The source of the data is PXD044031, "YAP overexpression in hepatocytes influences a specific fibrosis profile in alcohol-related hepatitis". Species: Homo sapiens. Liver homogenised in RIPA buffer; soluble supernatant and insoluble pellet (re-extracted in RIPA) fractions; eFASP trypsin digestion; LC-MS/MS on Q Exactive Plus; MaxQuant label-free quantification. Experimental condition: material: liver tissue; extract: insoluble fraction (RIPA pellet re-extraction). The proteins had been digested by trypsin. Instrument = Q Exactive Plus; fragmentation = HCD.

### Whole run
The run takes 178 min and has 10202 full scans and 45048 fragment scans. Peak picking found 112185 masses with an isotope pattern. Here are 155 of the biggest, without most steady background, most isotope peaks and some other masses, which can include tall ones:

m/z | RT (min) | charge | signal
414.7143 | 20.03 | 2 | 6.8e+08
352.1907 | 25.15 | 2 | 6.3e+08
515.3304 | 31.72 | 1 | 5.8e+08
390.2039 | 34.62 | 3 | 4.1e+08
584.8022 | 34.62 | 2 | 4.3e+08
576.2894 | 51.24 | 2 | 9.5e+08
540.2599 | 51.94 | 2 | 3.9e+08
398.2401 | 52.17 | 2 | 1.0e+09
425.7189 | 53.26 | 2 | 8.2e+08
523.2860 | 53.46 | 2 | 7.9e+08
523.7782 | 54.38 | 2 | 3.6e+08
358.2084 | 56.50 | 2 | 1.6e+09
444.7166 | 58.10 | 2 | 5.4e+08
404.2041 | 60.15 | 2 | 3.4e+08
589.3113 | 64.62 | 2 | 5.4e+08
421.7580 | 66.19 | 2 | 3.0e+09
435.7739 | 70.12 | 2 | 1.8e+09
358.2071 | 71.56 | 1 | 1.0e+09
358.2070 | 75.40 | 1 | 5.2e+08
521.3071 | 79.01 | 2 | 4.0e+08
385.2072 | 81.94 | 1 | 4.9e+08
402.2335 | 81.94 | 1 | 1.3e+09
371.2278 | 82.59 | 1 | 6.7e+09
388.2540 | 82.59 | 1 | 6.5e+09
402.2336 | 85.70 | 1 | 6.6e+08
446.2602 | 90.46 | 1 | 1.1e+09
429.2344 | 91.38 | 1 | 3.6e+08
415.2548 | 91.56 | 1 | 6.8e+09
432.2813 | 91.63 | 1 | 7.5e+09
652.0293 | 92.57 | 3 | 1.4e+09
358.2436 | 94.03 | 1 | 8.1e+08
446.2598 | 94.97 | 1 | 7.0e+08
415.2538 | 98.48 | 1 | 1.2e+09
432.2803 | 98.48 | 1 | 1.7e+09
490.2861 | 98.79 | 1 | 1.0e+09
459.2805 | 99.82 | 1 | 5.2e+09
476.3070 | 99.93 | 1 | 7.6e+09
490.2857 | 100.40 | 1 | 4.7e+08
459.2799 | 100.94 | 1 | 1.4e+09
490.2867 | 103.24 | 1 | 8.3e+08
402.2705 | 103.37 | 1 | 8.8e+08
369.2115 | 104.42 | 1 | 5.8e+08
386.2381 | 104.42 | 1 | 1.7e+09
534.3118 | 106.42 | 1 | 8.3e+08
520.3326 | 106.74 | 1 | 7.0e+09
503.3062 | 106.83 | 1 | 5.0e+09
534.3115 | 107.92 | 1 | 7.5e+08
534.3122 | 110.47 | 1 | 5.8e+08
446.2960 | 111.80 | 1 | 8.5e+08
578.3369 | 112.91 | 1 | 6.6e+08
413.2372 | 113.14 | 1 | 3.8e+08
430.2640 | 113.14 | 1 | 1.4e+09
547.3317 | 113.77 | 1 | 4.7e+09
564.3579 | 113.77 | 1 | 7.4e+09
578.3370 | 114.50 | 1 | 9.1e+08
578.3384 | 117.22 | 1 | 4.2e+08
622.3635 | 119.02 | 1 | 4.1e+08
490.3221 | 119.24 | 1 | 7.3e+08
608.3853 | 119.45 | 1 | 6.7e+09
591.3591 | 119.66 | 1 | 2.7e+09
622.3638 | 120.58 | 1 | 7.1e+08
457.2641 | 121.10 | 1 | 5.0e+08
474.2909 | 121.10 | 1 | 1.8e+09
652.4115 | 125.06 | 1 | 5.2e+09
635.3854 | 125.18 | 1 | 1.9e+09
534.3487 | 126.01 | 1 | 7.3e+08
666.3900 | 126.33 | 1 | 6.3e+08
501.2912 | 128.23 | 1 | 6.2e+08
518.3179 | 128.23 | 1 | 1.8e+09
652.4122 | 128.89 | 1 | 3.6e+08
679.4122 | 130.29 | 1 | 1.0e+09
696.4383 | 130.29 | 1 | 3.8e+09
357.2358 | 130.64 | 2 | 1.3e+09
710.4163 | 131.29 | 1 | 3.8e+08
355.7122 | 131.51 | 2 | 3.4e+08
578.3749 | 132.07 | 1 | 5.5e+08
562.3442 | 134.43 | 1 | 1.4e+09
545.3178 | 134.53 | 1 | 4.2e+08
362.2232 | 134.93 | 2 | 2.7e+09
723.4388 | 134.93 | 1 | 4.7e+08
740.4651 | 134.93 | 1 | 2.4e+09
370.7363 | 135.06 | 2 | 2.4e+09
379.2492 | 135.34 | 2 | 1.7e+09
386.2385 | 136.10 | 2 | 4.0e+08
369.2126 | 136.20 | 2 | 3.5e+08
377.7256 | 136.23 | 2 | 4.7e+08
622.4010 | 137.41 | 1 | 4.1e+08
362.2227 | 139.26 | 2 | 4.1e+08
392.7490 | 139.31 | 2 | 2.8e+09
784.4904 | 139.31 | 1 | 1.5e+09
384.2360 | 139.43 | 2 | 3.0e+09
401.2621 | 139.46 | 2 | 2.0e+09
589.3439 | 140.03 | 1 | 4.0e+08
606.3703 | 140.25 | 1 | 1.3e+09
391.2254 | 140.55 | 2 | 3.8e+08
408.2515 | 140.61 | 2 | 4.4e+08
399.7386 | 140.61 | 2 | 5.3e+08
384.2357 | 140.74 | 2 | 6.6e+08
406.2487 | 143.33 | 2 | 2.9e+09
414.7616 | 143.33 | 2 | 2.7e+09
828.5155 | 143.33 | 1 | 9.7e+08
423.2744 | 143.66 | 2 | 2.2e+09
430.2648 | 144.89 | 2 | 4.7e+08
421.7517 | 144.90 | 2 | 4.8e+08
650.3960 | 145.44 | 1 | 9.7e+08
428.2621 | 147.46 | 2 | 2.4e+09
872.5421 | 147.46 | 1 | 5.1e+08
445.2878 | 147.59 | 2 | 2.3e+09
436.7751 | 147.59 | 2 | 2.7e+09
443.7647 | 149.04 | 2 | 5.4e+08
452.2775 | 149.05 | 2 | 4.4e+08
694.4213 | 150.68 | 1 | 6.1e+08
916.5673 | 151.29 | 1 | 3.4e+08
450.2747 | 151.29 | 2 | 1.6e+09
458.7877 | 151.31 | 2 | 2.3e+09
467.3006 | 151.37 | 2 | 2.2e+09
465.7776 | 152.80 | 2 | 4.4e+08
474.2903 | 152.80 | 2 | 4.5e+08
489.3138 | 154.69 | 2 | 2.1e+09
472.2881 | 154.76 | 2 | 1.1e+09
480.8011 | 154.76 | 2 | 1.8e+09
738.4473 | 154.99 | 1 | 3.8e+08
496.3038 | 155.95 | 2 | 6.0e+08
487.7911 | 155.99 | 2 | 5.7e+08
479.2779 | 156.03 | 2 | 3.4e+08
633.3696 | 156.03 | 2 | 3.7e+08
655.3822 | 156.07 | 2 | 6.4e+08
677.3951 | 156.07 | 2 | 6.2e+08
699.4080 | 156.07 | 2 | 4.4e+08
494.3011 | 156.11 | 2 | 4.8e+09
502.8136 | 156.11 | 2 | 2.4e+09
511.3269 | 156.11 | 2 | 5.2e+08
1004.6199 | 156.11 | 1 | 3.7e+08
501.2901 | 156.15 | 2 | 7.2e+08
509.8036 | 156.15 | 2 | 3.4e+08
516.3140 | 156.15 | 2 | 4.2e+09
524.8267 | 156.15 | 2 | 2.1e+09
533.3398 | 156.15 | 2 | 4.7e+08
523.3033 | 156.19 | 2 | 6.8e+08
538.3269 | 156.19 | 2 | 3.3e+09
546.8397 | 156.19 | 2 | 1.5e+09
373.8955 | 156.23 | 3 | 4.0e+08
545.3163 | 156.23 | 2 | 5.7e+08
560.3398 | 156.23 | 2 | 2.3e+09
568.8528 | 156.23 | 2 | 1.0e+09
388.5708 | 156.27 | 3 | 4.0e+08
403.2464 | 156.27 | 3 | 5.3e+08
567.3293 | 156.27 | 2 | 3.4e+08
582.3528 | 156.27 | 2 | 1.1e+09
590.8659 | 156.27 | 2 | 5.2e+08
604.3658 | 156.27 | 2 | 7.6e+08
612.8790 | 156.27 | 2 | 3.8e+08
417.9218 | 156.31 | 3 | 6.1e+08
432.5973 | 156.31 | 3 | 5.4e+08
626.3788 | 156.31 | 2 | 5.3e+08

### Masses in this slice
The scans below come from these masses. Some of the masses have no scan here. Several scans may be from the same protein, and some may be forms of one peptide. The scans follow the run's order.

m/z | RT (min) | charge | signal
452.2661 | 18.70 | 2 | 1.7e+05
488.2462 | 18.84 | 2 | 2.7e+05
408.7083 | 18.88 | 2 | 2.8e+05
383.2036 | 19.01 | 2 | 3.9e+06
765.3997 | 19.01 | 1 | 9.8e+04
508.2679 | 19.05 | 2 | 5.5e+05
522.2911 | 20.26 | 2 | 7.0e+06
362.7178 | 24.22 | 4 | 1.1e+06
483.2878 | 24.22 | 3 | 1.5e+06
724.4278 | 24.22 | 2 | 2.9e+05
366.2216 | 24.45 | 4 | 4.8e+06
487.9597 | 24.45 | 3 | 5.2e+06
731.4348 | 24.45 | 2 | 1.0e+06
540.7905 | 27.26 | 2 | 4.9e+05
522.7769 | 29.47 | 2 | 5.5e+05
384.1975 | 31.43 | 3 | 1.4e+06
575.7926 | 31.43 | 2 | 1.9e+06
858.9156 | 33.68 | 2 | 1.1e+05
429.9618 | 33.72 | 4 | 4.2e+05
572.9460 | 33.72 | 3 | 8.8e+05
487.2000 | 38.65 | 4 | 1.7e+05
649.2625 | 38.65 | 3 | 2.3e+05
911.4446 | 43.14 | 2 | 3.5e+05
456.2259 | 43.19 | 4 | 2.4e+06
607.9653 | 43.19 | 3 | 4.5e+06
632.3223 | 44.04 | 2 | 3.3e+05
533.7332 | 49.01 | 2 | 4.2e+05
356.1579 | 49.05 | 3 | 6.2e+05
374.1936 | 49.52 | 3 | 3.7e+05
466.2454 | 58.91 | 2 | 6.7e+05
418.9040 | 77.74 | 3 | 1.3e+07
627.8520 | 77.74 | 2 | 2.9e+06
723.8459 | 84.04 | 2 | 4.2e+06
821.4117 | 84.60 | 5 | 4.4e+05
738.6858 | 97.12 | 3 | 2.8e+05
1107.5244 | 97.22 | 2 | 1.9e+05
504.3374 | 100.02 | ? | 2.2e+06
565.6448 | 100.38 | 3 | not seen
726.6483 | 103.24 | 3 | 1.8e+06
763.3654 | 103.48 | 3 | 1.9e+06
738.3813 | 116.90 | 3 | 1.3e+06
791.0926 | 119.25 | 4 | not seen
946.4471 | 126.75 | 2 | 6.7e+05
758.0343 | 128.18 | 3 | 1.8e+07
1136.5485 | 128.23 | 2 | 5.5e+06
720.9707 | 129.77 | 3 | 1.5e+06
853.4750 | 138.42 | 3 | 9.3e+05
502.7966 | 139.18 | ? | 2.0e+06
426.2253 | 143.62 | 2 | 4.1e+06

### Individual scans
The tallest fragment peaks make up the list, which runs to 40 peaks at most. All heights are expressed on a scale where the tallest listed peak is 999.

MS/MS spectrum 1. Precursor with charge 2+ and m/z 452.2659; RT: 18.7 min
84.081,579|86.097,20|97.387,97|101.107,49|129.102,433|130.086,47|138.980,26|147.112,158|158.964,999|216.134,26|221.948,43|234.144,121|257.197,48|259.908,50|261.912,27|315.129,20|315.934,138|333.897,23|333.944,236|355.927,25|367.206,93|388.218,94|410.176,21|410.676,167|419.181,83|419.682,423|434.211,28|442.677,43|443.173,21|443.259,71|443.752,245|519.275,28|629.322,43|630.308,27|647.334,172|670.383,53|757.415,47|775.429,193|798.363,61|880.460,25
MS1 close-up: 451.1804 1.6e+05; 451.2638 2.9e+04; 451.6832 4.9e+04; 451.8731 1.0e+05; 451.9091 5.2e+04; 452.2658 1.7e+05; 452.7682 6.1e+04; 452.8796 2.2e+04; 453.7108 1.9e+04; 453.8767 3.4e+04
Best hit: KKQGEVSK 0.99
Interpreted peaks: immonium K-NH3 at 84.08; y1-H2O+ at 129.10; parent-NH3++ at 443.75; y7+ at 775.43; y6+ at 647.33; y1+ at 147.11; y2+ at 234.14; y7++ at 388.22; parent-H2O++ at 443.26; b6+ at 670.38; a1+ at 101.11; b2+ at 257.20; y1-NH3+ at 130.09; b7+ at 757.42; y6-H2O+ at 629.32; y5+ at 519.28; y6-NH3+ at 630.31; y2-H2O+ at 216.13; internal-QGE at 315.13

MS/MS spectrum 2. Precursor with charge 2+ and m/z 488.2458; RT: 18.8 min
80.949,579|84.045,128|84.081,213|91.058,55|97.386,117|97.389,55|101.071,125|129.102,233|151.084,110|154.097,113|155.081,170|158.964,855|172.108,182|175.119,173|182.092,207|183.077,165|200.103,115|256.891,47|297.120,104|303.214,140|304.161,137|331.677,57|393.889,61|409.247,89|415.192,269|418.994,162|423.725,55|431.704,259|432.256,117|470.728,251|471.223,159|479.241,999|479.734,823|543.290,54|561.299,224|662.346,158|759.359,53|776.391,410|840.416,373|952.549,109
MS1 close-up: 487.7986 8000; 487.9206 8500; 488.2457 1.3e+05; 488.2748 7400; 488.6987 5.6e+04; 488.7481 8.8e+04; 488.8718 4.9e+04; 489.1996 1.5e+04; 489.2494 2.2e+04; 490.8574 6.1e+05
Best hit: QANTEERK 0.99
Interpreted peaks: parent-H2O++ at 479.24; parent-NH3++ at 479.73; y6+ at 776.39; b4+ at 415.19; y1-H2O+ at 129.10; y4+ at 561.30; immonium K-NH3 at 84.08; b2-H2O+ at 182.09; a2+ at 172.11; b2-NH3+ at 183.08; y5+ at 662.35; y2+ at 303.21; immonium E-H2O at 84.05; a1+ at 101.07; y3+ at 432.26; b2+ at 200.10; b3-NH3+ at 297.12; y5++ at 331.68; y4-H2O+ at 543.29; y6-NH3+ at 759.36

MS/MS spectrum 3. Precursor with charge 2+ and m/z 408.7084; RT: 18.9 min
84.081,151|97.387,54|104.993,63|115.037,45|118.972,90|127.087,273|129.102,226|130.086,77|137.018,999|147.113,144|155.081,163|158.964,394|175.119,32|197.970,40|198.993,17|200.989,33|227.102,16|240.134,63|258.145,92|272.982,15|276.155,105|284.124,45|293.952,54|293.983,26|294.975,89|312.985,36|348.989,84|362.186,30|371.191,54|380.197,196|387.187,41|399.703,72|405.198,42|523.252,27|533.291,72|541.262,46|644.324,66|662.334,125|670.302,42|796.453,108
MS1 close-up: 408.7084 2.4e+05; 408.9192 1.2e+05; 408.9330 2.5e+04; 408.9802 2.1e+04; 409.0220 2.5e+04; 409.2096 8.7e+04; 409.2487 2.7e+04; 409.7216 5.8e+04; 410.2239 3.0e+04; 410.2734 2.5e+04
Best hit: GPEKEEK 0.99
Interpreted peaks: a2+ at 127.09; y1-H2O+ at 129.10; y6++ at 380.20; b2+ at 155.08; immonium K-NH3 at 84.08; y1+ at 147.11; y5+ at 662.33; y2+ at 276.16; y2-H2O+ at 258.15; y1-NH3+ at 130.09; y4+ at 533.29; parent-H2O++ at 399.70; y5-H2O+ at 644.32; y6-H2O++ at 371.19; b5+ at 541.26; b3+ at 284.12; b6+ at 670.30; y3+ at 405.20; y3-H2O+ at 387.19; b5-H2O+ at 523.25

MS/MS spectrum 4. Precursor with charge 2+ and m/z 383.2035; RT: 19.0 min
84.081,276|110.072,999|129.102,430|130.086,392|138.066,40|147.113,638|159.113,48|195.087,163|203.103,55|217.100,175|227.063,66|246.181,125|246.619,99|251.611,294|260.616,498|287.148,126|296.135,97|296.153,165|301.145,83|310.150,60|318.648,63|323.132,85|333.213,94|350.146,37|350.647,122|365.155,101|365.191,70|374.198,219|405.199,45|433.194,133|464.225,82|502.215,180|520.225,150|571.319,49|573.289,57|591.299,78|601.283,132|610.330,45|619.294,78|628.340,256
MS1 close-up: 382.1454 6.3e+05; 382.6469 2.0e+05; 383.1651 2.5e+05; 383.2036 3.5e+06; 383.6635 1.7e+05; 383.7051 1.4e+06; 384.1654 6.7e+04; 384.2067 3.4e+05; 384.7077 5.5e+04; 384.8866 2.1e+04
Best hit: HGTHSVK 0.99
Interpreted peaks: immonium H at 110.07; y1+ at 147.11; b5++ at 260.62; y1-H2O+ at 129.10; y1-NH3+ at 130.09; b5-H2O++ at 251.61; immonium K-NH3 at 84.08; y6+ at 628.34; parent-H2O++ at 374.20; b5-H2O+ at 502.22; b4++ at 217.10; b2+ at 195.09; b5+ at 520.23; b4+ at 433.19; b6-H2O+ at 601.28; y2+ at 246.18; b3+ at 296.14; y3+ at 333.21; b6-H2O++ at 301.15; b6+ at 619.29; a6+ at 591.30; b6++ at 310.15; y5+ at 571.32; y6-H2O+ at 610.33; a4+ at 405.20

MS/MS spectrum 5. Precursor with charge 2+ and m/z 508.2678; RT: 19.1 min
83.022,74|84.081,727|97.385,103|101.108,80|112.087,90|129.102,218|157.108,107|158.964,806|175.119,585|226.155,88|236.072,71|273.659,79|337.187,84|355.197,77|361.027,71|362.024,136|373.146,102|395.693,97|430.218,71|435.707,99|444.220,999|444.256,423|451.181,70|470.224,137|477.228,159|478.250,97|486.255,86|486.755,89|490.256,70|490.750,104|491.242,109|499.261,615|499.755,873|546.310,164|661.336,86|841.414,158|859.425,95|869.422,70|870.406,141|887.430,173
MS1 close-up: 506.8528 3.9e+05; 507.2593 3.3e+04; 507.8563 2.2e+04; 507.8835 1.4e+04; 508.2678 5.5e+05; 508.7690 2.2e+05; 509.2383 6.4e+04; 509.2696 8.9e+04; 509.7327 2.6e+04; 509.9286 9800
Best hit: KPEDTNRR 0.99
Interpreted peaks: y7++ at 444.22; parent-NH3++ at 499.76; immonium K-NH3 at 84.08; parent-H2O++ at 499.26; y1+ at 175.12; y7+ at 887.43; y4+ at 546.31; b7+ at 841.41; y7-NH3+ at 870.41; b4+ at 470.22; y1-H2O+ at 157.11; y7-NH3++ at 435.71; y6++ at 395.69; immonium R-NH3 at 112.09; b2+ at 226.16; y5+ at 661.34; b3-H2O+ at 337.19; a1+ at 101.11; y4++ at 273.66; b3+ at 355.20; y7-H2O+ at 869.42

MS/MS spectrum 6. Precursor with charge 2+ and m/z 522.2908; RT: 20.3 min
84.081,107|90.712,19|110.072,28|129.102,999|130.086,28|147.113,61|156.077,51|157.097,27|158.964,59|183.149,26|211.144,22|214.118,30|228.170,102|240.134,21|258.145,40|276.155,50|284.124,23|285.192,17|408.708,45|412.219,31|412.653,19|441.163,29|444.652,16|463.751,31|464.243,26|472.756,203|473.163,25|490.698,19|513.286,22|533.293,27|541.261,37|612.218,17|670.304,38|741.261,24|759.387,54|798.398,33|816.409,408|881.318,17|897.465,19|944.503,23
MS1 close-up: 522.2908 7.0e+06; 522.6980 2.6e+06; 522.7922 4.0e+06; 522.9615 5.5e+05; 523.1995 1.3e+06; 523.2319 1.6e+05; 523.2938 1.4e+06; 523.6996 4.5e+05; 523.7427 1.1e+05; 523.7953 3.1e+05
Relative to scan 3, this peptide measures about 227.16 Da heavier. The peaks in common include scan 3's y1+, y2+ and y4+. Shifted by that mass: scan 3's b6+ to 897.47 (b8+ here).
Best hit: VKGPEKEEK 0.99
Interpreted peaks: y1-H2O+ at 129.10; y7+ at 816.41; y8++ at 472.76; immonium K-NH3 at 84.08; b2+ at 228.17; y1+ at 147.11; y6+ at 759.39; y2+ at 276.16; y7++ at 408.71; y2-H2O+ at 258.15; y7-H2O+ at 798.40; internal-KGPE at 412.22; y8-H2O++ at 463.75; y1-NH3+ at 130.09; y4+ at 533.29; y8-NH3++ at 464.24; internal-GPE at 284.12; y8+ at 944.50; parent-H2O++ at 513.29; b2-NH3+ at 211.14; b8+ at 897.47; b3+ at 285.19

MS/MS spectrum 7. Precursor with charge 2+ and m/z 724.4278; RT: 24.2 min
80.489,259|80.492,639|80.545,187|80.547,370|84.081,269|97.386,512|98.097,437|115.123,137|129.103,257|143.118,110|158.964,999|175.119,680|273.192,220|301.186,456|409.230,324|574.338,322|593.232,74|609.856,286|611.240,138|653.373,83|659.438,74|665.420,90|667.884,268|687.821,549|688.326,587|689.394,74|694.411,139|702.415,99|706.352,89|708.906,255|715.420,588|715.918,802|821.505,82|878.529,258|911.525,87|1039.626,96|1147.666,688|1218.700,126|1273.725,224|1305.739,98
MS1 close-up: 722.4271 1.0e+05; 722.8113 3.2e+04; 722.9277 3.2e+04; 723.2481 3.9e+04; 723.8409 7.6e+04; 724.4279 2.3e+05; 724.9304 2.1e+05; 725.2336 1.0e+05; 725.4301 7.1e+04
Best hit: K(+14.02)SAPATGGVKKPHR 0.90
Interpreted peaks: parent-NH3++ at 715.92; y11+ at 1147.67; y1+ at 175.12; parent-H2O++ at 715.42; b3+ at 301.19; y3+ at 409.23; y11++ at 574.34; y12++ at 609.86; immonium K-NH3 at 84.08; y8+ at 878.53; b13+ at 1273.73; a3+ at 273.19; a1+ at 115.12; y12+ at 1218.70; y13+ at 1305.74; b11+ at 1039.63; y5+ at 665.42; b10+ at 911.53; y13++ at 653.37; y7+ at 821.51

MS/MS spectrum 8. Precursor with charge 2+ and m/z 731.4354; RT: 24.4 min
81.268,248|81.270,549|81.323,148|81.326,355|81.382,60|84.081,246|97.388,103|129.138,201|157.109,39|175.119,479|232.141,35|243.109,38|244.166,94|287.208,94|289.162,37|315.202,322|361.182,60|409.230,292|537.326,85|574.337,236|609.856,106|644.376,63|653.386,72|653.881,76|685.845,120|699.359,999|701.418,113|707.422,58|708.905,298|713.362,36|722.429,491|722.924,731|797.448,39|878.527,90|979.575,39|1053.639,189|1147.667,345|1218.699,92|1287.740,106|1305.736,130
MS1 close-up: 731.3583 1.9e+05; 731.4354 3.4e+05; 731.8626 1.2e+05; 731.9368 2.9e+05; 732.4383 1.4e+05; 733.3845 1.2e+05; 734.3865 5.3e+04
Relative to scan 7, this peptide measures about 14.02 Da heavier. Shared peaks include that scan's y1+, y3+, y8+, y11+, y11++, y12+, y12++ and y13+. Shifted by that mass: scan 7's b3+ to 315.20, b11+ to 1053.64, b13+ to 1287.74.
Best hit: (+28.03)-KSAPATGGVKKPHR 0.85; else another sequence or form 0.15
Interpreted peaks: parent-NH3++ at 722.92; parent-H2O++ at 722.43; y1+ at 175.12; y11+ at 1147.67; b3+ at 315.20; y3+ at 409.23; immonium K-NH3 at 84.08; y11++ at 574.34; a1+ at 129.14; b11+ at 1053.64; y13+ at 1305.74; b13+ at 1287.74; y12++ at 609.86; a3+ at 287.21; b2+ at 244.17; y12+ at 1218.70; y8+ at 878.53; y4+ at 537.33; b13++ at 644.38; b9+ at 797.45; y9+ at 979.58; y1-H2O+ at 157.11

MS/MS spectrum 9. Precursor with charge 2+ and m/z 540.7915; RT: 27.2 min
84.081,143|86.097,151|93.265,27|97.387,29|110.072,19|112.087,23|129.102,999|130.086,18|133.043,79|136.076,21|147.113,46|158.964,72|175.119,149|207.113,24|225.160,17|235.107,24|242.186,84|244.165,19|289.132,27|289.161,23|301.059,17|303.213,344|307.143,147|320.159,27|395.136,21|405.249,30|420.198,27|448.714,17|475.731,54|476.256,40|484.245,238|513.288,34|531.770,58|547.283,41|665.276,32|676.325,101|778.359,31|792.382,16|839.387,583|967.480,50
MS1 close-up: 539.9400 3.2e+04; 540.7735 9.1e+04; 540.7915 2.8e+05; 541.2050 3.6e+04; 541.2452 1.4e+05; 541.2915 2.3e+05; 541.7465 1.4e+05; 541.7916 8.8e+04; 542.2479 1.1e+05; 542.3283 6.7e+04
Best hit: IKYEEDKR 0.90
Interpreted peaks: y6+ at 839.39; y2+ at 303.21; y7++ at 484.25; immonium L/I at 86.10; y1+ at 175.12; immonium K-NH3 at 84.08; y5+ at 676.33; b2+ at 242.19; y7-NH3++ at 475.73; y7+ at 967.48; y4+ at 547.28; b6+ at 778.36; b3+ at 405.25; y6++ at 420.20; immonium R-NH3 at 112.09; immonium Y at 136.08; b2-NH3+ at 225.16

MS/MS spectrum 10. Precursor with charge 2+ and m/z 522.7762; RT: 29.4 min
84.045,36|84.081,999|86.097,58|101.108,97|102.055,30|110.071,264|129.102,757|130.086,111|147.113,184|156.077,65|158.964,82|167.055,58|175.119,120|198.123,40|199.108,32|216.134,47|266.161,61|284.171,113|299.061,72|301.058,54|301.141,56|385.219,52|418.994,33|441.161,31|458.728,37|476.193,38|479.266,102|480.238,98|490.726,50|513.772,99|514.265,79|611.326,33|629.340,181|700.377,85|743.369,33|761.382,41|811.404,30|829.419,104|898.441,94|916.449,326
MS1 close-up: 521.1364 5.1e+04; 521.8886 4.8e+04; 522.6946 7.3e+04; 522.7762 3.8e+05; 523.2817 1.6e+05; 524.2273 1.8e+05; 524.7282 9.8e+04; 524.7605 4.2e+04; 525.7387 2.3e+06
Best hit: KSEAPFTHK 0.99
Interpreted peaks: immonium K-NH3 at 84.08; y1-H2O+ at 129.10; y8+ at 916.45; immonium H at 110.07; y1+ at 147.11; y5+ at 629.34; y2+ at 284.17; y1-NH3+ at 130.09; y7+ at 829.42; parent-H2O++ at 513.77; a1+ at 101.11; b8+ at 898.44; y6+ at 700.38; parent-NH3++ at 514.27; y2-H2O+ at 266.16; y3+ at 385.22; b2+ at 216.13; b7+ at 761.38; b2-H2O+ at 198.12; y8++ at 458.73; immonium E-H2O at 84.05; y5-H2O+ at 611.33; b7-H2O+ at 743.37; b2-NH3+ at 199.11; y7-H2O+ at 811.40; immonium E at 102.06

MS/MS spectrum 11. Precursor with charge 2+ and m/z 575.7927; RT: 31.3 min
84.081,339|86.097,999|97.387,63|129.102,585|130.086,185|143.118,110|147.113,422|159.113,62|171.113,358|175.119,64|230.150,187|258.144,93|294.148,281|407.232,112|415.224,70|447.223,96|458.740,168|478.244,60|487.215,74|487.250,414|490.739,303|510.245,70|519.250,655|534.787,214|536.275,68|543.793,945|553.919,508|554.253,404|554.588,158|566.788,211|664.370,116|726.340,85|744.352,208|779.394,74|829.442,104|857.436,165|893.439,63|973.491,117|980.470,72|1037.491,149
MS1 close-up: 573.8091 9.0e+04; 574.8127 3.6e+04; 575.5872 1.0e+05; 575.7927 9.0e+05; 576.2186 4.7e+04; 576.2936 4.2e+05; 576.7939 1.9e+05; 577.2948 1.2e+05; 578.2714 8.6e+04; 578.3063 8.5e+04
Best hit: LGSNDKEIM(+15.99)K 0.99
Interpreted peaks: immonium L/I at 86.10; parent-CH4SO++ at 543.79; y9++ at 519.25; y1-H2O+ at 129.10; y1+ at 147.11; y9-CH4SO++ at 487.25; b2+ at 171.11; immonium K-NH3 at 84.08; y8++ at 490.74; y2+ at 294.15; parent-H2O++ at 566.79; b7+ at 744.35; a3+ at 230.15; y1-NH3+ at 130.09; y8-CH4SO++ at 458.74; b8+ at 857.44; y9+ at 1037.49; y9-CH4SO+ at 973.49; y5+ at 664.37; y3+ at 407.23; a2+ at 143.12; a8+ at 829.44; y7++ at 447.22; b3+ at 258.14; b7-H2O+ at 726.34; b5+ at 487.22; y6+ at 779.39; y8+ at 980.47; y9-H2O++ at 510.25; y7-CH4SO++ at 415.22; y4+ at 536.28; y7+ at 893.44

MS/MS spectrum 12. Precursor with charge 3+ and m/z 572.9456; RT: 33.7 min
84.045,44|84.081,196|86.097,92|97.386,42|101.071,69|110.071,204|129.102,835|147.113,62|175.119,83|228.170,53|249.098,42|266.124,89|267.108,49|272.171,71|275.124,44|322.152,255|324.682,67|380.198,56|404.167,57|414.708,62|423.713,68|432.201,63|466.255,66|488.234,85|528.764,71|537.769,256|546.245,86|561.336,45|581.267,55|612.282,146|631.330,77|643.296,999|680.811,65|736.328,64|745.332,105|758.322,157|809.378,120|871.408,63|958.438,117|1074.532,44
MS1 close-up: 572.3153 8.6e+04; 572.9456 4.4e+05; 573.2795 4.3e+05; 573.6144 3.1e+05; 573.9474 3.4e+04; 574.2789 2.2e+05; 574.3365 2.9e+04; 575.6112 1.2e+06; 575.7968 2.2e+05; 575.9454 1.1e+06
Best hit: VKEHHQSLDPNC(+57.02)PR 0.99
Interpreted peaks: y5+ at 643.30; b9++ at 537.77; y5++ at 322.15; immonium H at 110.07; immonium K-NH3 at 84.08; y6+ at 758.32; y10++ at 612.28; y13++ at 809.38; y8+ at 958.44; y12++ at 745.33; immonium L/I at 86.10; internal-HQ at 266.12; y4+ at 546.25; y1+ at 175.12; b5+ at 631.33; y2+ at 272.17; b9-H2O++ at 528.76; immonium Q at 101.07; b7++ at 423.71; y11++ at 680.81; y12-H2O++ at 736.33; y3+ at 432.20; y7+ at 871.41; b7-H2O++ at 414.71; internal-EHH at 404.17; b6++ at 380.20; b2+ at 228.17; internal-EH at 267.11; immonium E-H2O at 84.05; b9+ at 1074.53; internal-HH at 275.12; internal-EH-H2O at 249.10

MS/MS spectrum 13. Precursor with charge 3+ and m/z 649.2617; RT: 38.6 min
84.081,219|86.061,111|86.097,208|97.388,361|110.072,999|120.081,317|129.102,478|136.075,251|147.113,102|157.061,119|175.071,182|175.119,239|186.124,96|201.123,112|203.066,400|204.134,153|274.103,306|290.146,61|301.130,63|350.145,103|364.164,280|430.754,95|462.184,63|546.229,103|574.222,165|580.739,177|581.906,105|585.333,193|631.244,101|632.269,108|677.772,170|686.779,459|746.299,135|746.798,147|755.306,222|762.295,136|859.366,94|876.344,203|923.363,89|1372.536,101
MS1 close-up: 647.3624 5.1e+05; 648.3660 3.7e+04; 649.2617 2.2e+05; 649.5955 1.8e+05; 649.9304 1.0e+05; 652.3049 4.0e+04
Best hit: SDAYHPDHFNC(+57.02)THC(+57.02)GK 0.99
Interpreted peaks: immonium H at 110.07; y1-H2O+ at 129.10; y11++ at 686.78; b2+ at 203.07; immonium F at 120.08; b3+ at 274.10; y3+ at 364.16; immonium Y at 136.08; y12++ at 755.31; immonium K-NH3 at 84.08; y7+ at 876.34; a2+ at 175.07; y9++ at 580.74; y11-H2O++ at 677.77; b5+ at 574.22; y2+ at 204.13; y12-NH3++ at 746.80; y6+ at 762.30; y12-H2O++ at 746.30; y14+++ at 581.91; internal-HPD at 350.15; a5+ at 546.23; y1+ at 147.11; y2-H2O+ at 186.12; b8+ at 923.36; b8++ at 462.18; internal-YH at 301.13

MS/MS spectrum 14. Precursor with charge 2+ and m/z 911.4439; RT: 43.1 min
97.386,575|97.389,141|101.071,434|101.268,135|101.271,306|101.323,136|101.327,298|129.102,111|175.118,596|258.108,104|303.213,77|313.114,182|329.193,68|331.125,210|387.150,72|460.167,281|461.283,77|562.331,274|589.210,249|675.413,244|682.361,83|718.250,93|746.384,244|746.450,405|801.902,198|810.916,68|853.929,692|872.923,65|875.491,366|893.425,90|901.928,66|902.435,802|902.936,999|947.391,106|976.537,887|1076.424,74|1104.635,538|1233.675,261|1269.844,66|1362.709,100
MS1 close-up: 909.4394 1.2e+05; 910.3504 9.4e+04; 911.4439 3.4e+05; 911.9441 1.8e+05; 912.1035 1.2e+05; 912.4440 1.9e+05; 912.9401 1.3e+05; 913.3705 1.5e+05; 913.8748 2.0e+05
Best hit: DSQEEEKTEALTSAKR 0.99
Interpreted peaks: parent-NH3++ at 902.94; y9+ at 976.54; parent-H2O++ at 902.44; y15++ at 853.93; y1+ at 175.12; y10+ at 1104.64; immonium Q at 101.07; y7+ at 746.45; y8+ at 875.49; b4+ at 460.17; y5+ at 562.33; y11+ at 1233.68; b5+ at 589.21; y6+ at 675.41; y13++ at 746.38; b3+ at 331.13; y14-NH3++ at 801.90; b3-H2O+ at 313.11; b8+ at 947.39; internal-QE at 258.11; y12+ at 1362.71; b6+ at 718.25; y2+ at 303.21; y4+ at 461.28; b9+ at 1076.42; internal-QEE at 387.15

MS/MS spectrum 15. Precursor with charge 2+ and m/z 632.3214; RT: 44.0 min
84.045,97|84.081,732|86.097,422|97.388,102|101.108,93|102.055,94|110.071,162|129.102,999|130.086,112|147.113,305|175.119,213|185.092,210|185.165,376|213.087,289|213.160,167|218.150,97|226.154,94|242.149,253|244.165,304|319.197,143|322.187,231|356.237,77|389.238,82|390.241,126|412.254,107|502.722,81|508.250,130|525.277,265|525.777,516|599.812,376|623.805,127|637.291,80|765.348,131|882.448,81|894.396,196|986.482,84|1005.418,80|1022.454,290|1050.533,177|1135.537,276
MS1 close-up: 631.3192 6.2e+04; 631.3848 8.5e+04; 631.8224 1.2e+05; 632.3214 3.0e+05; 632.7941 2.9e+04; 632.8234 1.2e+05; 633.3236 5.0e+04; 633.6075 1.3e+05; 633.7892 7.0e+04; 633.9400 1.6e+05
Best hit: KLQEQEGEFR 0.99
Interpreted peaks: immonium K-NH3 at 84.08; immonium L/I at 86.10; y8+ at 1022.45; y9+ at 1135.54; y2+ at 322.19; y1+ at 175.12; y7+ at 894.40; y6+ at 765.35; y4+ at 508.25; parent-NH3++ at 623.81; immonium E-H2O at 84.05; immonium E at 102.06; a1+ at 101.11; y8-H2O++ at 502.72; y8-NH3+ at 1005.42; y5+ at 637.29

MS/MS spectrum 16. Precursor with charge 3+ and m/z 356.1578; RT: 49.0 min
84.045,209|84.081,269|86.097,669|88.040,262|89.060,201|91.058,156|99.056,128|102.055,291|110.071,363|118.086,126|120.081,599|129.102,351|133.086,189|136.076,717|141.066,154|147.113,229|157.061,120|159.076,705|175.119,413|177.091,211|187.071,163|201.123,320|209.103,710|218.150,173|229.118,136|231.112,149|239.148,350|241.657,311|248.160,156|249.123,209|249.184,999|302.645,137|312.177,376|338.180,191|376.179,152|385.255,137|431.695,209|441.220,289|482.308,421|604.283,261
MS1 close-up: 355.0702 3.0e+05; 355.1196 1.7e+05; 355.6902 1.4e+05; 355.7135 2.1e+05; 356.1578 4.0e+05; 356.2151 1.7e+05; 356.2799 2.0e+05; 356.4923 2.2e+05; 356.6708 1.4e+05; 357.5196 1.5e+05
Best hit: DAEFYEHR 0.99
Interpreted peaks: immonium Y at 136.08; a2+ at 159.08; immonium F at 120.08; y1+ at 175.12; y2+ at 312.18; immonium H at 110.07; immonium E at 102.06; y3+ at 441.22; a1+ at 88.04; y4+ at 604.28; immonium E-H2O at 84.05; y6-H2O++ at 431.70; b2+ at 187.07; y5++ at 376.18; y4++ at 302.65

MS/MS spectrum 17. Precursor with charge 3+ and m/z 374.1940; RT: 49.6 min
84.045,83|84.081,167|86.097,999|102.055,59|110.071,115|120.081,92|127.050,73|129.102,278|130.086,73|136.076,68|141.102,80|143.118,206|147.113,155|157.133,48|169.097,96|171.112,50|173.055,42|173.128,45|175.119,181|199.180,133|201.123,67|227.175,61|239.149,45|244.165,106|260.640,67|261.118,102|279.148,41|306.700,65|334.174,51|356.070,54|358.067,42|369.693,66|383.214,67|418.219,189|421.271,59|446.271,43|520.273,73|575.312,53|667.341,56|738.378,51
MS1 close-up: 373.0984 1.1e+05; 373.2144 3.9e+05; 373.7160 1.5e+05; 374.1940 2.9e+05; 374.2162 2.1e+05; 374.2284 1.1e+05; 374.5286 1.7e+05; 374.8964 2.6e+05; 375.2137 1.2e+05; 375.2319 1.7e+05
Best hit: GDLPAFHAHR 0.99
Interpreted peaks: immonium L/I at 86.10; y7++ at 418.22; y1+ at 175.12; immonium H at 110.07; internal-PA at 169.10; immonium F at 120.08; internal-PA-CO at 141.10; y4+ at 520.27; y4++ at 260.64; y3+ at 383.21; y6++ at 369.69; y5+ at 667.34; y6+ at 738.38; y5++ at 334.17; b2+ at 173.06; y7+++ at 279.15

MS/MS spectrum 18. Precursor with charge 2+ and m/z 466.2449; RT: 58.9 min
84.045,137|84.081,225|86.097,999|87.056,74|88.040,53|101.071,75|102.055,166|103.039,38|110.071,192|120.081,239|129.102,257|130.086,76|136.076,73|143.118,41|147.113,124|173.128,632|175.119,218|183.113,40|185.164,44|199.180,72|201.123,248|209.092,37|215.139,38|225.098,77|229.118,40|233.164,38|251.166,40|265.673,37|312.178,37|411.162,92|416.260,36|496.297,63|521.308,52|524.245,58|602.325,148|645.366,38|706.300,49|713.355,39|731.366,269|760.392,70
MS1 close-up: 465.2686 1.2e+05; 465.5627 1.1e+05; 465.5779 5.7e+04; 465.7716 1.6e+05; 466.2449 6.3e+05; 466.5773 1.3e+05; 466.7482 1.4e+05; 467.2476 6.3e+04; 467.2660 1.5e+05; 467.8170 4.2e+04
Best hit: SLEGELQR 0.95
Interpreted peaks: immonium L/I at 86.10; a2+ at 173.13; y6+ at 731.37; b2+ at 201.12; y1+ at 175.12; immonium E at 102.06; y5+ at 602.33; immonium E-H2O at 84.05; immonium Q at 101.07; b2-H2O+ at 183.11; y6-H2O+ at 713.36; y3+ at 416.26

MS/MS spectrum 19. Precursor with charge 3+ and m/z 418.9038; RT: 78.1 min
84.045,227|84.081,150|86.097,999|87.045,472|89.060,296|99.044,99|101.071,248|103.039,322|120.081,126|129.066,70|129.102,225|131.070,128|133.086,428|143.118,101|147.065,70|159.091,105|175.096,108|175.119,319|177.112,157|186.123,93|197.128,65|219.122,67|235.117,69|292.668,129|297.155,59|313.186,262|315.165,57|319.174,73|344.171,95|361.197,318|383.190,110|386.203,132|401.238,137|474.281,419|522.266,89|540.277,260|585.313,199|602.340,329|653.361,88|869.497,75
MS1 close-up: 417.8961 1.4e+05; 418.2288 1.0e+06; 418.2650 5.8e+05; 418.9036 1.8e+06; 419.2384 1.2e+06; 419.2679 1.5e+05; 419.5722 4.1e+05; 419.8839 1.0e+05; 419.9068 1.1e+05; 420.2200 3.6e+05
Best hit: AGKEPGLQIWR 0.99
Interpreted peaks: immonium L/I at 86.10; y3+ at 474.28; y4+ at 602.34; y1+ at 175.12; y2+ at 361.20; b6+ at 540.28; a2+ at 101.07; immonium E-H2O at 84.05; y4-NH3+ at 585.31; immonium K-NH3 at 84.08; b4+ at 386.20; b3-H2O++ at 120.08; immonium W at 159.09; y2-NH3+ at 344.17; internal-GK at 186.12; b6-H2O+ at 522.27; b7+ at 653.36; y7+ at 869.50; b2+ at 129.07; internal-GKE-H2O at 297.16; internal-GKE at 315.17

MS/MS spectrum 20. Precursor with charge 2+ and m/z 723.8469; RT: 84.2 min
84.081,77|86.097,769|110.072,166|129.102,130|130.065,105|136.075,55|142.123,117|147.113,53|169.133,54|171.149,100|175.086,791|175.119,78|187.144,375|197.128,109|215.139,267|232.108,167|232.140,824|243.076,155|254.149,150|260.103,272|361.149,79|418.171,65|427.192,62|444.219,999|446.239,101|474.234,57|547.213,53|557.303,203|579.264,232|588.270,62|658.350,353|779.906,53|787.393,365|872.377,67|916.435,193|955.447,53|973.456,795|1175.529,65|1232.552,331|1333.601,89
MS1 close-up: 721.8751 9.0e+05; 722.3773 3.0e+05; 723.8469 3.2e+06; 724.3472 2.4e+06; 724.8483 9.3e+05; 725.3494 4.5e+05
Best hit: ITGW(+15.99)GEETLPDGR 0.90
Interpreted peaks: y4+ at 444.22; y2+ at 232.14; y9+ at 973.46; immonium L/I at 86.10; a2+ at 187.14; y7+ at 787.39; y6+ at 658.35; y11+ at 1232.55; internal-GW(+15.99) at 260.10; b2+ at 215.14; y10-H2O++ at 579.26; y5+ at 557.30; y8+ at 916.44; internal-GW(+15.99)-CO at 232.11; b3-H2O+ at 254.15; b2-H2O+ at 197.13; a4+ at 446.24; y12+ at 1333.60; internal-TGW(+15.99) at 361.15; y1+ at 175.12; b8-H2O+ at 872.38; y10+ at 1175.53; internal-TGW(+15.99)G at 418.17; y4-NH3+ at 427.19; y10++ at 588.27; b4+ at 474.23; y9-H2O+ at 955.45

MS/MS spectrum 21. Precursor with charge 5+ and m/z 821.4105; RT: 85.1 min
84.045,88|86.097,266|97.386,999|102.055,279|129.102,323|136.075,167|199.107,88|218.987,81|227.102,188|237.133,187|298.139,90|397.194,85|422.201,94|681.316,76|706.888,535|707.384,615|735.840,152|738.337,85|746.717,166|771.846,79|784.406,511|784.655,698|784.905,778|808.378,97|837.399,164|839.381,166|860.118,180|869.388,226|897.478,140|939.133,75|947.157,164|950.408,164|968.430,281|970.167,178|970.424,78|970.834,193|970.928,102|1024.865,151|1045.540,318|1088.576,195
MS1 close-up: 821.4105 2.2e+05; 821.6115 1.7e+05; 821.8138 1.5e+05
Best hit: VHVSEEGTEPEAM(+15.99)LQ(+0.98)VLGPKPALPAGTEDTAKEDAANRK 0.30; else VHVSEEGTEPEAM(+15.99)LQVLGPKPALPAGTEDTAKEDAAN(+0.98)RK 0.05; else another sequence or form 0.65
Interpreted peaks (top candidate): y1-H2O+ at 129.10; b9+ at 968.43; immonium E at 102.06; immonium L/I at 86.10; b2+ at 237.13; y25+++ at 860.12; b8+ at 839.38; b9-H2O+ at 950.41; y16++ at 837.40; immonium E-H2O at 84.05; b7+ at 738.34; b6+ at 681.32

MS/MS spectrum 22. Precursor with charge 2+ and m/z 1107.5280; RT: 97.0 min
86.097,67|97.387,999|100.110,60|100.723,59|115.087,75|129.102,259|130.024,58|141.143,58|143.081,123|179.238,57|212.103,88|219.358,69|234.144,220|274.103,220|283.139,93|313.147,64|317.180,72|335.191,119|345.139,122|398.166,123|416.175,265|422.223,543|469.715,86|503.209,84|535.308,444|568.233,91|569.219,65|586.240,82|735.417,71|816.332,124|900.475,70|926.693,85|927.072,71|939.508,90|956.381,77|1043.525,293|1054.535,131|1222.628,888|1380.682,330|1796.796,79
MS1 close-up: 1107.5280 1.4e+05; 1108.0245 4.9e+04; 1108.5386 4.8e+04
Best hit: AASADSTTEGTPADGFTVLSTKS 0.99
Interpreted peaks: y12+ at 1222.63; y4+ at 422.22; y5+ at 535.31; y14+ at 1380.68; b5+ at 416.18; internal-SAD at 274.10; y2+ at 234.14; y10+ at 1054.54; b9-H2O+ at 816.33; b5-H2O+ at 398.17; b2+ at 143.08; internal-ASAD at 345.14; y3+ at 335.19; b4-H2O+ at 283.14; y9+ at 939.51; b3-H2O+ at 212.10; b6+ at 503.21; b7-H2O+ at 586.24; a2+ at 115.09; y3-H2O+ at 317.18; y7+ at 735.42; immonium L/I at 86.10

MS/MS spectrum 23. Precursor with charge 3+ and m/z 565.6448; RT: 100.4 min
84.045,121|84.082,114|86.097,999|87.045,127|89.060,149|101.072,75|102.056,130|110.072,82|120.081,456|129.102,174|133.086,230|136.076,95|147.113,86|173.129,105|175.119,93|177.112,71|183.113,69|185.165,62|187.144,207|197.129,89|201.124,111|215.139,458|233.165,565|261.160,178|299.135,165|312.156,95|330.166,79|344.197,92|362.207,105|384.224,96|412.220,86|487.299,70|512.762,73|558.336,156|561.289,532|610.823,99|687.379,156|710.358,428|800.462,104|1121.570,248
Best hit: FITLVPSNLPHEATR 0.99
Interpreted peaks: immonium L/I at 86.10; a2+ at 233.17; y10++ at 561.29; internal-IT at 215.14; immonium F at 120.08; y6+ at 710.36; y10+ at 1121.57; internal-IT-CO at 187.14; b2+ at 261.16; internal-PSN at 299.14; immonium E at 102.06; immonium E-H2O at 84.05; b3+ at 362.21; y11++ at 610.82; y1+ at 175.12; b3-H2O+ at 344.20; internal-VP at 197.13; internal-PSNL at 412.22; immonium H at 110.07; y9++ at 512.76

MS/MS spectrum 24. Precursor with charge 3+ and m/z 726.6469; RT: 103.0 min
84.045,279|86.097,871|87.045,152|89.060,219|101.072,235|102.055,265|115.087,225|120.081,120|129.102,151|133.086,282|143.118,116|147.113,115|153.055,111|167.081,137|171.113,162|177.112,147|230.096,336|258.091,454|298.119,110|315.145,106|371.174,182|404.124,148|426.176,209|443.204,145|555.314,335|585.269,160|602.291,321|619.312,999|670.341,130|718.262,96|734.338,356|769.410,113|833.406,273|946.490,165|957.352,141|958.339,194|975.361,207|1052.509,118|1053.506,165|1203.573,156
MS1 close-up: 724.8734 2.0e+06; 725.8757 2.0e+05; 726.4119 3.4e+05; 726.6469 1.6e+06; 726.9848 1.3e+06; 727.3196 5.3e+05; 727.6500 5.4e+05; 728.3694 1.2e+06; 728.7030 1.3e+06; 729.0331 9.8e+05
Best hit: QWQC(+57.02)DQEPC(+57.02)LVDPDM(+15.99)IK 0.99
Interpreted peaks: y5+ at 619.31; immonium L/I at 86.10; internal-PC(+57.02) at 258.09; y6+ at 734.34; internal-PC(+57.02)-CO at 230.10; y5-CH4SO+ at 555.31; y10++ at 602.29; immonium E-H2O at 84.05; y7+ at 833.41; immonium E at 102.06; a1+ at 101.07; b3-NH3+ at 426.18; b7+ at 975.36; b7-NH3+ at 958.34; internal-PC(+57.02)L at 371.17; y8+ at 946.49; internal-PC(+57.02)LVD at 585.27; y10+ at 1203.57; y1-H2O+ at 129.10; internal-QC(+57.02)D at 404.12; b3+ at 443.20; b7-H2O+ at 957.35; y6-CH4SO+ at 670.34; y1+ at 147.11; y7-CH4SO+ at 769.41; b2-NH3+ at 298.12; b2+ at 315.15; b5+ at 718.26

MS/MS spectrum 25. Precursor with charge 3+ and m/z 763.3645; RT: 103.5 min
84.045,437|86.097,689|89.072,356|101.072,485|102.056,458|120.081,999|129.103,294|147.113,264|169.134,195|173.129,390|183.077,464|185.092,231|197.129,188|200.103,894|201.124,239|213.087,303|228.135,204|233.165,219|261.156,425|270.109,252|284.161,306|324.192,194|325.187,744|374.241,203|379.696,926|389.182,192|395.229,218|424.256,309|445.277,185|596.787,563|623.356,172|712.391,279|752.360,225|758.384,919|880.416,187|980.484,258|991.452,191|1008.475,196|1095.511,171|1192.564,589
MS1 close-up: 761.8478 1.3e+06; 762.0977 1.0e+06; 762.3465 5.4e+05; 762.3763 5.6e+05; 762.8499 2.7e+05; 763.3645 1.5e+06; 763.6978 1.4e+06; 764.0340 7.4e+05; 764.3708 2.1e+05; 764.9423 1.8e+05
Best hit: AQPVQVAEGSEPDGFW(+15.99)EALGGK 0.35; else another sequence or form 0.65
Interpreted peaks: immonium F at 120.08; y7-H2O++ at 379.70; y7-H2O+ at 758.38; b2+ at 200.10; internal-QPV at 325.19; immonium L/I at 86.10; y11+ at 1192.56; y11++ at 596.79; immonium Q at 101.07; b2-NH3+ at 183.08; immonium E at 102.06; immonium E-H2O at 84.05; y3+ at 261.16; internal-PVQV at 424.26; internal-PD at 213.09; y1-H2O+ at 129.10; y1+ at 147.11; y9+ at 980.48; internal-PDG at 270.11; internal-PD-CO at 185.09; internal-VQ at 228.14; y4+ at 374.24; internal-PV-CO at 169.13; internal-PV at 197.13; y5+ at 445.28; b6+ at 623.36; y10+ at 1095.51

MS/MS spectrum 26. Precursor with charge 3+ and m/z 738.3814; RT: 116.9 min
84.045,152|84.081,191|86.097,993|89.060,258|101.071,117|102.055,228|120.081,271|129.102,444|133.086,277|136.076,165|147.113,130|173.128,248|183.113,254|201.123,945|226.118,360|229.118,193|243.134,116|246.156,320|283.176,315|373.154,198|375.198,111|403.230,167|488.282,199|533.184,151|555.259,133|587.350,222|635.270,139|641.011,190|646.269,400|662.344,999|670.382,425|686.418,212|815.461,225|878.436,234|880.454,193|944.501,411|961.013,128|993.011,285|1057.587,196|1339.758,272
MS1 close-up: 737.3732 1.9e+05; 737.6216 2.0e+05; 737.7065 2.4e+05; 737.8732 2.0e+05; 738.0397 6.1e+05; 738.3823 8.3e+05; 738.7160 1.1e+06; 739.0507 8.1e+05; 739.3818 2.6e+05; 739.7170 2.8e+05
Best hit: EVPQM(+15.99)C(+57.02)IPGKIEEVVLEAR 0.99
Interpreted peaks: y17+++ at 662.34; immonium L/I at 86.10; a2+ at 201.12; y12++ at 670.38; y8+ at 944.50; internal-PQM(+15.99)C(+57.02)I at 646.27; internal-PQ at 226.12; y2+ at 246.16; internal-PGK at 283.18; y17++ at 993.01; y12+ at 1339.76; a1+ at 102.06; y7+ at 815.46; y5+ at 587.35; y6+ at 686.42; y4+ at 488.28; internal-PQM(+15.99) at 373.15; y9+ at 1057.59; b2+ at 229.12; y15++ at 880.45; immonium K-NH3 at 84.08; immonium E-H2O at 84.05; internal-PQM(+15.99)C(+57.02) at 533.18; y17-CH4SO++ at 961.01; immonium Q at 101.07; internal-IE at 243.13; y3+ at 375.20

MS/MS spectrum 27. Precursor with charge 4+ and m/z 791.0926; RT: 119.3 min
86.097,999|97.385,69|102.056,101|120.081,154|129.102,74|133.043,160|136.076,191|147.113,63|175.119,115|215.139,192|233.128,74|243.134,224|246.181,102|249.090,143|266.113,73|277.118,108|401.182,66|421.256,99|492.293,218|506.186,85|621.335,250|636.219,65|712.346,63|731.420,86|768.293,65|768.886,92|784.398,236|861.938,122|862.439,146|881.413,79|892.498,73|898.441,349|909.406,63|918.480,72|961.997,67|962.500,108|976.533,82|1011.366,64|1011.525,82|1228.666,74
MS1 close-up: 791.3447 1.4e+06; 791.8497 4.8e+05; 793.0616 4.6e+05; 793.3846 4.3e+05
Best hit: M(+15.99)TEEEVEM(+15.99)LVAGHEDSNGC(+57.02)INYEAFVR 0.90
Interpreted peaks: immonium L/I at 86.10; y7+ at 898.44; y5+ at 621.34; y6+ at 784.40; y4+ at 492.29; immonium Y at 136.08; immonium C(cam) at 133.04; immonium F at 120.08; b2+ at 249.09; y1+ at 175.12; immonium E at 102.06; y3+ at 421.26; y8+ at 1011.53; y7-NH3+ at 881.41; b5+ at 636.22; b8+ at 1011.37

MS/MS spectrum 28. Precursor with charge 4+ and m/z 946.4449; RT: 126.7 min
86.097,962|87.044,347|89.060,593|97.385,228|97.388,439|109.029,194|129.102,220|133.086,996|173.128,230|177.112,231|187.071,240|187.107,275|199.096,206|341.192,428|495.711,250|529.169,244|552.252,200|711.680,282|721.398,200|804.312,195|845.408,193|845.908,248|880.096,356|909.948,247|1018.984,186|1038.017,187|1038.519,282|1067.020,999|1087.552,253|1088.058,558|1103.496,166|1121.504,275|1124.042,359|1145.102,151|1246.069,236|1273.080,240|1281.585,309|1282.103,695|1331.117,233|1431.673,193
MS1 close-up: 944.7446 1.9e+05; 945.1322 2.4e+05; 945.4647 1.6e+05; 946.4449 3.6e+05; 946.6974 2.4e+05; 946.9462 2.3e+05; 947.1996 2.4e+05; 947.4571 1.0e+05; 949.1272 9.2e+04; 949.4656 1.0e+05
Best hit: VSN(+0.98)GAGTM(+15.99)SVSLVADENPFAQGALKSEDC(+57.02)FILDHGK with an M+1 precursor 0.60; else another sequence or form 0.40
Interpreted peaks: y19++ at 1067.02; immonium L/I at 86.10; y3+ at 341.19; y20++ at 1124.04; y23++ at 1281.59; y19+++ at 711.68; b2+ at 187.11; b12+ at 1121.50; y15++ isotope at 845.91; y23-NH3++ at 1273.08; internal-AD at 187.07; y22++ at 1246.07; y24++ at 1331.12; y1-H2O+ at 129.10; b9-H2O+ at 804.31; y15++ at 845.41; b12-H2O+ at 1103.50

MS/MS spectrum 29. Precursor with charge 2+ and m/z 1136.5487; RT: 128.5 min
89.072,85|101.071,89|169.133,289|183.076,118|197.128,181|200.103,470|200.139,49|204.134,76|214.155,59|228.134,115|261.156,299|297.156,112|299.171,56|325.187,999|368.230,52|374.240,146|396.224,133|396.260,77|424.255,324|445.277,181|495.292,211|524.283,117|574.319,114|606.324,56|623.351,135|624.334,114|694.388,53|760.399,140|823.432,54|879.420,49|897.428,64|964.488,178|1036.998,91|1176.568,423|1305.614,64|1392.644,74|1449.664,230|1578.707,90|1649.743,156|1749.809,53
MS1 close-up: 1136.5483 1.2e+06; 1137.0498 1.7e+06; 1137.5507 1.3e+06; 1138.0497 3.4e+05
Best hit: AQPVQVAEGSEPDGFWEALGGK 0.99
Interpreted peaks: internal-QPV at 325.19; b2+ at 200.10; y11+ at 1176.57; internal-PVQV at 424.26; y3+ at 261.16; internal-PV-CO at 169.13; y14+ at 1449.66; internal-PVQVA at 495.29; y5+ at 445.28; internal-PV at 197.13; y9+ at 964.49; y16+ at 1649.74; y4+ at 374.24; y7+ at 760.40; b6+ at 623.35; b4+ at 396.22; b2-NH3+ at 183.08; b5+ at 524.28; internal-VQ at 228.13; y6+ at 574.32; internal-PVQVAE at 624.33; b3+ at 297.16; y20++ at 1037.00; y15+ at 1578.71; immonium Q at 101.07; y2+ at 204.13; y13+ at 1392.64; y12+ at 1305.61; internal-QVA at 299.17; b6-NH3+ at 606.32; b8+ at 823.43; b7+ at 694.39; a4+ at 368.23; internal-VQ-CO at 200.14

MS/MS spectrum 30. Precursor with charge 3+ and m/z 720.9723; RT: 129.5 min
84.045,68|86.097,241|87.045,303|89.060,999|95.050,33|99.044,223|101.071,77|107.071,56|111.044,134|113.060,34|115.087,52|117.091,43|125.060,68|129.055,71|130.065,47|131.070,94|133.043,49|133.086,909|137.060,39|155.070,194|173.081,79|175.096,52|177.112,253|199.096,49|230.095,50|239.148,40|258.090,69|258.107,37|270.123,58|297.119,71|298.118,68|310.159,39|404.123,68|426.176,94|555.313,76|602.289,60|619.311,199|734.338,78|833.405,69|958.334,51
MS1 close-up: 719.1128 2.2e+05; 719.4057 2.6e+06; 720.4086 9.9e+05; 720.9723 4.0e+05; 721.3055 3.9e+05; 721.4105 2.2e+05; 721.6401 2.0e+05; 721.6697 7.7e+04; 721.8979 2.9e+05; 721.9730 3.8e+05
Compared with scan 24, the neutral mass is about 17.02 Da lighter. Shared peaks include scan 24's y5+, y6+, y7+ and y10++. Moved by the same mass: scan 24's b2+ to 298.12, b3+ to 426.18, b7+ to 958.33.
Best hit: (-17.03)-QWQC(+57.02)DQEPC(+57.02)LVDPDM(+15.99)IK 0.90
Interpreted peaks: immonium L/I at 86.10; y5+ at 619.31; b3+ at 426.18; y6+ at 734.34; immonium Q at 101.07; y5-CH4SO+ at 555.31; y7+ at 833.41; b2+ at 298.12; a1+ at 84.05; y10++ at 602.29; a2+ at 270.12; b7+ at 958.33; immonium C(cam) at 133.04; y5++ at 310.16

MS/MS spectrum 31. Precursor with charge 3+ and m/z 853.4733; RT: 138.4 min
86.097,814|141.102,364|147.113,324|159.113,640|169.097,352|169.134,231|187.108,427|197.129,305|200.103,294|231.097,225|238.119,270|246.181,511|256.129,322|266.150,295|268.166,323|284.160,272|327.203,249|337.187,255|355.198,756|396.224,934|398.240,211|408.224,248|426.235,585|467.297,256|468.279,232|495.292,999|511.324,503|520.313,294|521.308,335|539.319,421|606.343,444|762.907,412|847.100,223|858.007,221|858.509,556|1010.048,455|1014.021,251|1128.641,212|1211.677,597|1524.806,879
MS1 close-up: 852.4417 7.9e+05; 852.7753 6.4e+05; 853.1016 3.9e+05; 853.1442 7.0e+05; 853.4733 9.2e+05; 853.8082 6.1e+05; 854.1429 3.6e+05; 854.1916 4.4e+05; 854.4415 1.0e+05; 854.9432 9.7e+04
Best hit: unknown

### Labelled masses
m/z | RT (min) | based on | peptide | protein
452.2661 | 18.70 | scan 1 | KKQGEVSK | MACROH2A1
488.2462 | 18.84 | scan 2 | QANTEERK | GSN
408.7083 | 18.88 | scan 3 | GPEKEEK | NNMT
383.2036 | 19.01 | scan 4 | HGTHSVK | TINAGL1
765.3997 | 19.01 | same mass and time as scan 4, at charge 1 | HGTHSVK | TINAGL1
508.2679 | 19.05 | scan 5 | KPEDTNRR | ILK
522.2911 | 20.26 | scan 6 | VKGPEKEEK | NNMT
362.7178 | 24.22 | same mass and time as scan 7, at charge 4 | K(+14.02)SAPATGGVKKPHR | H3C1 (or a close relative)
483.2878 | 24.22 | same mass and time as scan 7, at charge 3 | K(+14.02)SAPATGGVKKPHR | H3C1 (or a close relative)
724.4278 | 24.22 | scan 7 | K(+14.02)SAPATGGVKKPHR | H3C1 (or a close relative)
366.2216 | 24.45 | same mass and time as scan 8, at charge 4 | (+28.03)-KSAPATGGVKKPHR | H3C1 (or a close relative)
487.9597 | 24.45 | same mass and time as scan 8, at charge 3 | (+28.03)-KSAPATGGVKKPHR | H3C1 (or a close relative)
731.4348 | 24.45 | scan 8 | (+28.03)-KSAPATGGVKKPHR | H3C1 (or a close relative)
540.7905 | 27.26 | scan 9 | IKYEEDKR | NEXN
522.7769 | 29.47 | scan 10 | KSEAPFTHK | NEXN
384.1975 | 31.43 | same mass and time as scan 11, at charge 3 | LGSNDKEIM(+15.99)K | TINAGL1
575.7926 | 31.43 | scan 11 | LGSNDKEIM(+15.99)K | TINAGL1
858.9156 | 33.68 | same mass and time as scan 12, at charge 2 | VKEHHQSLDPNC(+57.02)PR | CYP2E1
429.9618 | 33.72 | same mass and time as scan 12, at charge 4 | VKEHHQSLDPNC(+57.02)PR | CYP2E1
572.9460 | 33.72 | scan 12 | VKEHHQSLDPNC(+57.02)PR | CYP2E1
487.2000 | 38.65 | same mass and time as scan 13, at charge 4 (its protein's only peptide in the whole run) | SDAYHPDHFNC(+57.02)THC(+57.02)GK | LIMS2 (rests on one peptide)
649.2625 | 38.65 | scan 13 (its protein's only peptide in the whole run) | SDAYHPDHFNC(+57.02)THC(+57.02)GK | LIMS2 (rests on one peptide)
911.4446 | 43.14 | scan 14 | DSQEEEKTEALTSAKR | GSN
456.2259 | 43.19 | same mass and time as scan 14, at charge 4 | DSQEEEKTEALTSAKR | GSN
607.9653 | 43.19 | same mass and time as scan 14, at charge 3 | DSQEEEKTEALTSAKR | GSN
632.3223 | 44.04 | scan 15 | KLQEQEGEFR | CROCC
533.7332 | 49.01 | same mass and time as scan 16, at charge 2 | DAEFYEHR | PAPSS2
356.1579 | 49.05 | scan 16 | DAEFYEHR | PAPSS2
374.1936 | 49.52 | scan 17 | GDLPAFHAHR | CYP2E1
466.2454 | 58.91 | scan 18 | SLEGELQR | CROCC
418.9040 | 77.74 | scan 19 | AGKEPGLQIWR | GSN
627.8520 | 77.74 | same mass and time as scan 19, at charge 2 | AGKEPGLQIWR | GSN
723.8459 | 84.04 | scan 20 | ITGW(+15.99)GEETLPDGR | TINAGL1
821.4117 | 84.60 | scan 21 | VHVSEEGTEPEAM(+15.99)LQ(+0.98)VLGPKPALPAGTEDTAKEDAANRK (only a guess) | GSN, if the peptide is right
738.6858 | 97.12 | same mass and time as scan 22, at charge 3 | AASADSTTEGTPADGFTVLSTKS | MACROH2A1
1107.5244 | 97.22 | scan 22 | AASADSTTEGTPADGFTVLSTKS | MACROH2A1
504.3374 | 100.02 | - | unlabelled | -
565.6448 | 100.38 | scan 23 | FITLVPSNLPHEATR | CYP2E1
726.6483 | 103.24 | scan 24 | QWQC(+57.02)DQEPC(+57.02)LVDPDM(+15.99)IK | TINAGL1
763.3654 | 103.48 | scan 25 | AQPVQVAEGSEPDGFW(+15.99)EALGGK (only a guess) | GSN, if the peptide is right
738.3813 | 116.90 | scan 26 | EVPQM(+15.99)C(+57.02)IPGKIEEVVLEAR | AGL
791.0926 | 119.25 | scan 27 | M(+15.99)TEEEVEM(+15.99)LVAGHEDSNGC(+57.02)INYEAFVR | MYL6
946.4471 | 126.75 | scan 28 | VSN(+0.98)GAGTM(+15.99)SVSLVADENPFAQGALKSEDC(+57.02)FILDHGK with an M+1 precursor (uncertain) | GSN, if the peptide is right
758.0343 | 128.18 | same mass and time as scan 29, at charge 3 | AQPVQVAEGSEPDGFWEALGGK | GSN
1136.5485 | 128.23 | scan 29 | AQPVQVAEGSEPDGFWEALGGK | GSN
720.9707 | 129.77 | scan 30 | (-17.03)-QWQC(+57.02)DQEPC(+57.02)LVDPDM(+15.99)IK | TINAGL1
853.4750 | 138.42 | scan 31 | unlabelled | -
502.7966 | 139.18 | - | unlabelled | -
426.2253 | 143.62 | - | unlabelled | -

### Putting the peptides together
- Scans 1 and 22: 2 peptides of Core histone macro-H2A.1 (MACROH2A1, O75367). These scans cover residues 160-190 of its 369 residues.
- Scans 2, 14, 19 and 29: 4 peptides of Gelsolin (GSN, P06396). These scans cover residues 62-72, 349-356, 627-648 and 714-729 of its 782 residues. Scans 21, 25 and 28 may belong here too.
- Scans 3 and 6: 2 peptides of Nicotinamide N-methyltransferase (NNMT, P40261). These scans cover residues 122-130 of its 264 residues.
- Scans 4, 11, 20, 24 and 30: 4 peptides of Tubulointerstitial nephritis antigen-like (TINAGL1, Q9GZM7). These scans cover residues 132-148, 346-355 and 397-416 of its 467 residues.
- Scans 9 and 10: 2 peptides of Nexilin (NEXN, Q0ZGT2). These scans cover residues 202-209 and 502-510 of its 675 residues.
- Scans 12, 17 and 23: 3 peptides of Cytochrome P450 2E1 (CYP2E1, P05181). These scans cover residues 101-110, 250-263 and 360-374 of its 493 residues.
- Scans 15 and 18: 2 peptides of Rootletin (CROCC, Q5TZA2). These scans cover residues 1351-1360 and 1660-1667 of its 2017 residues.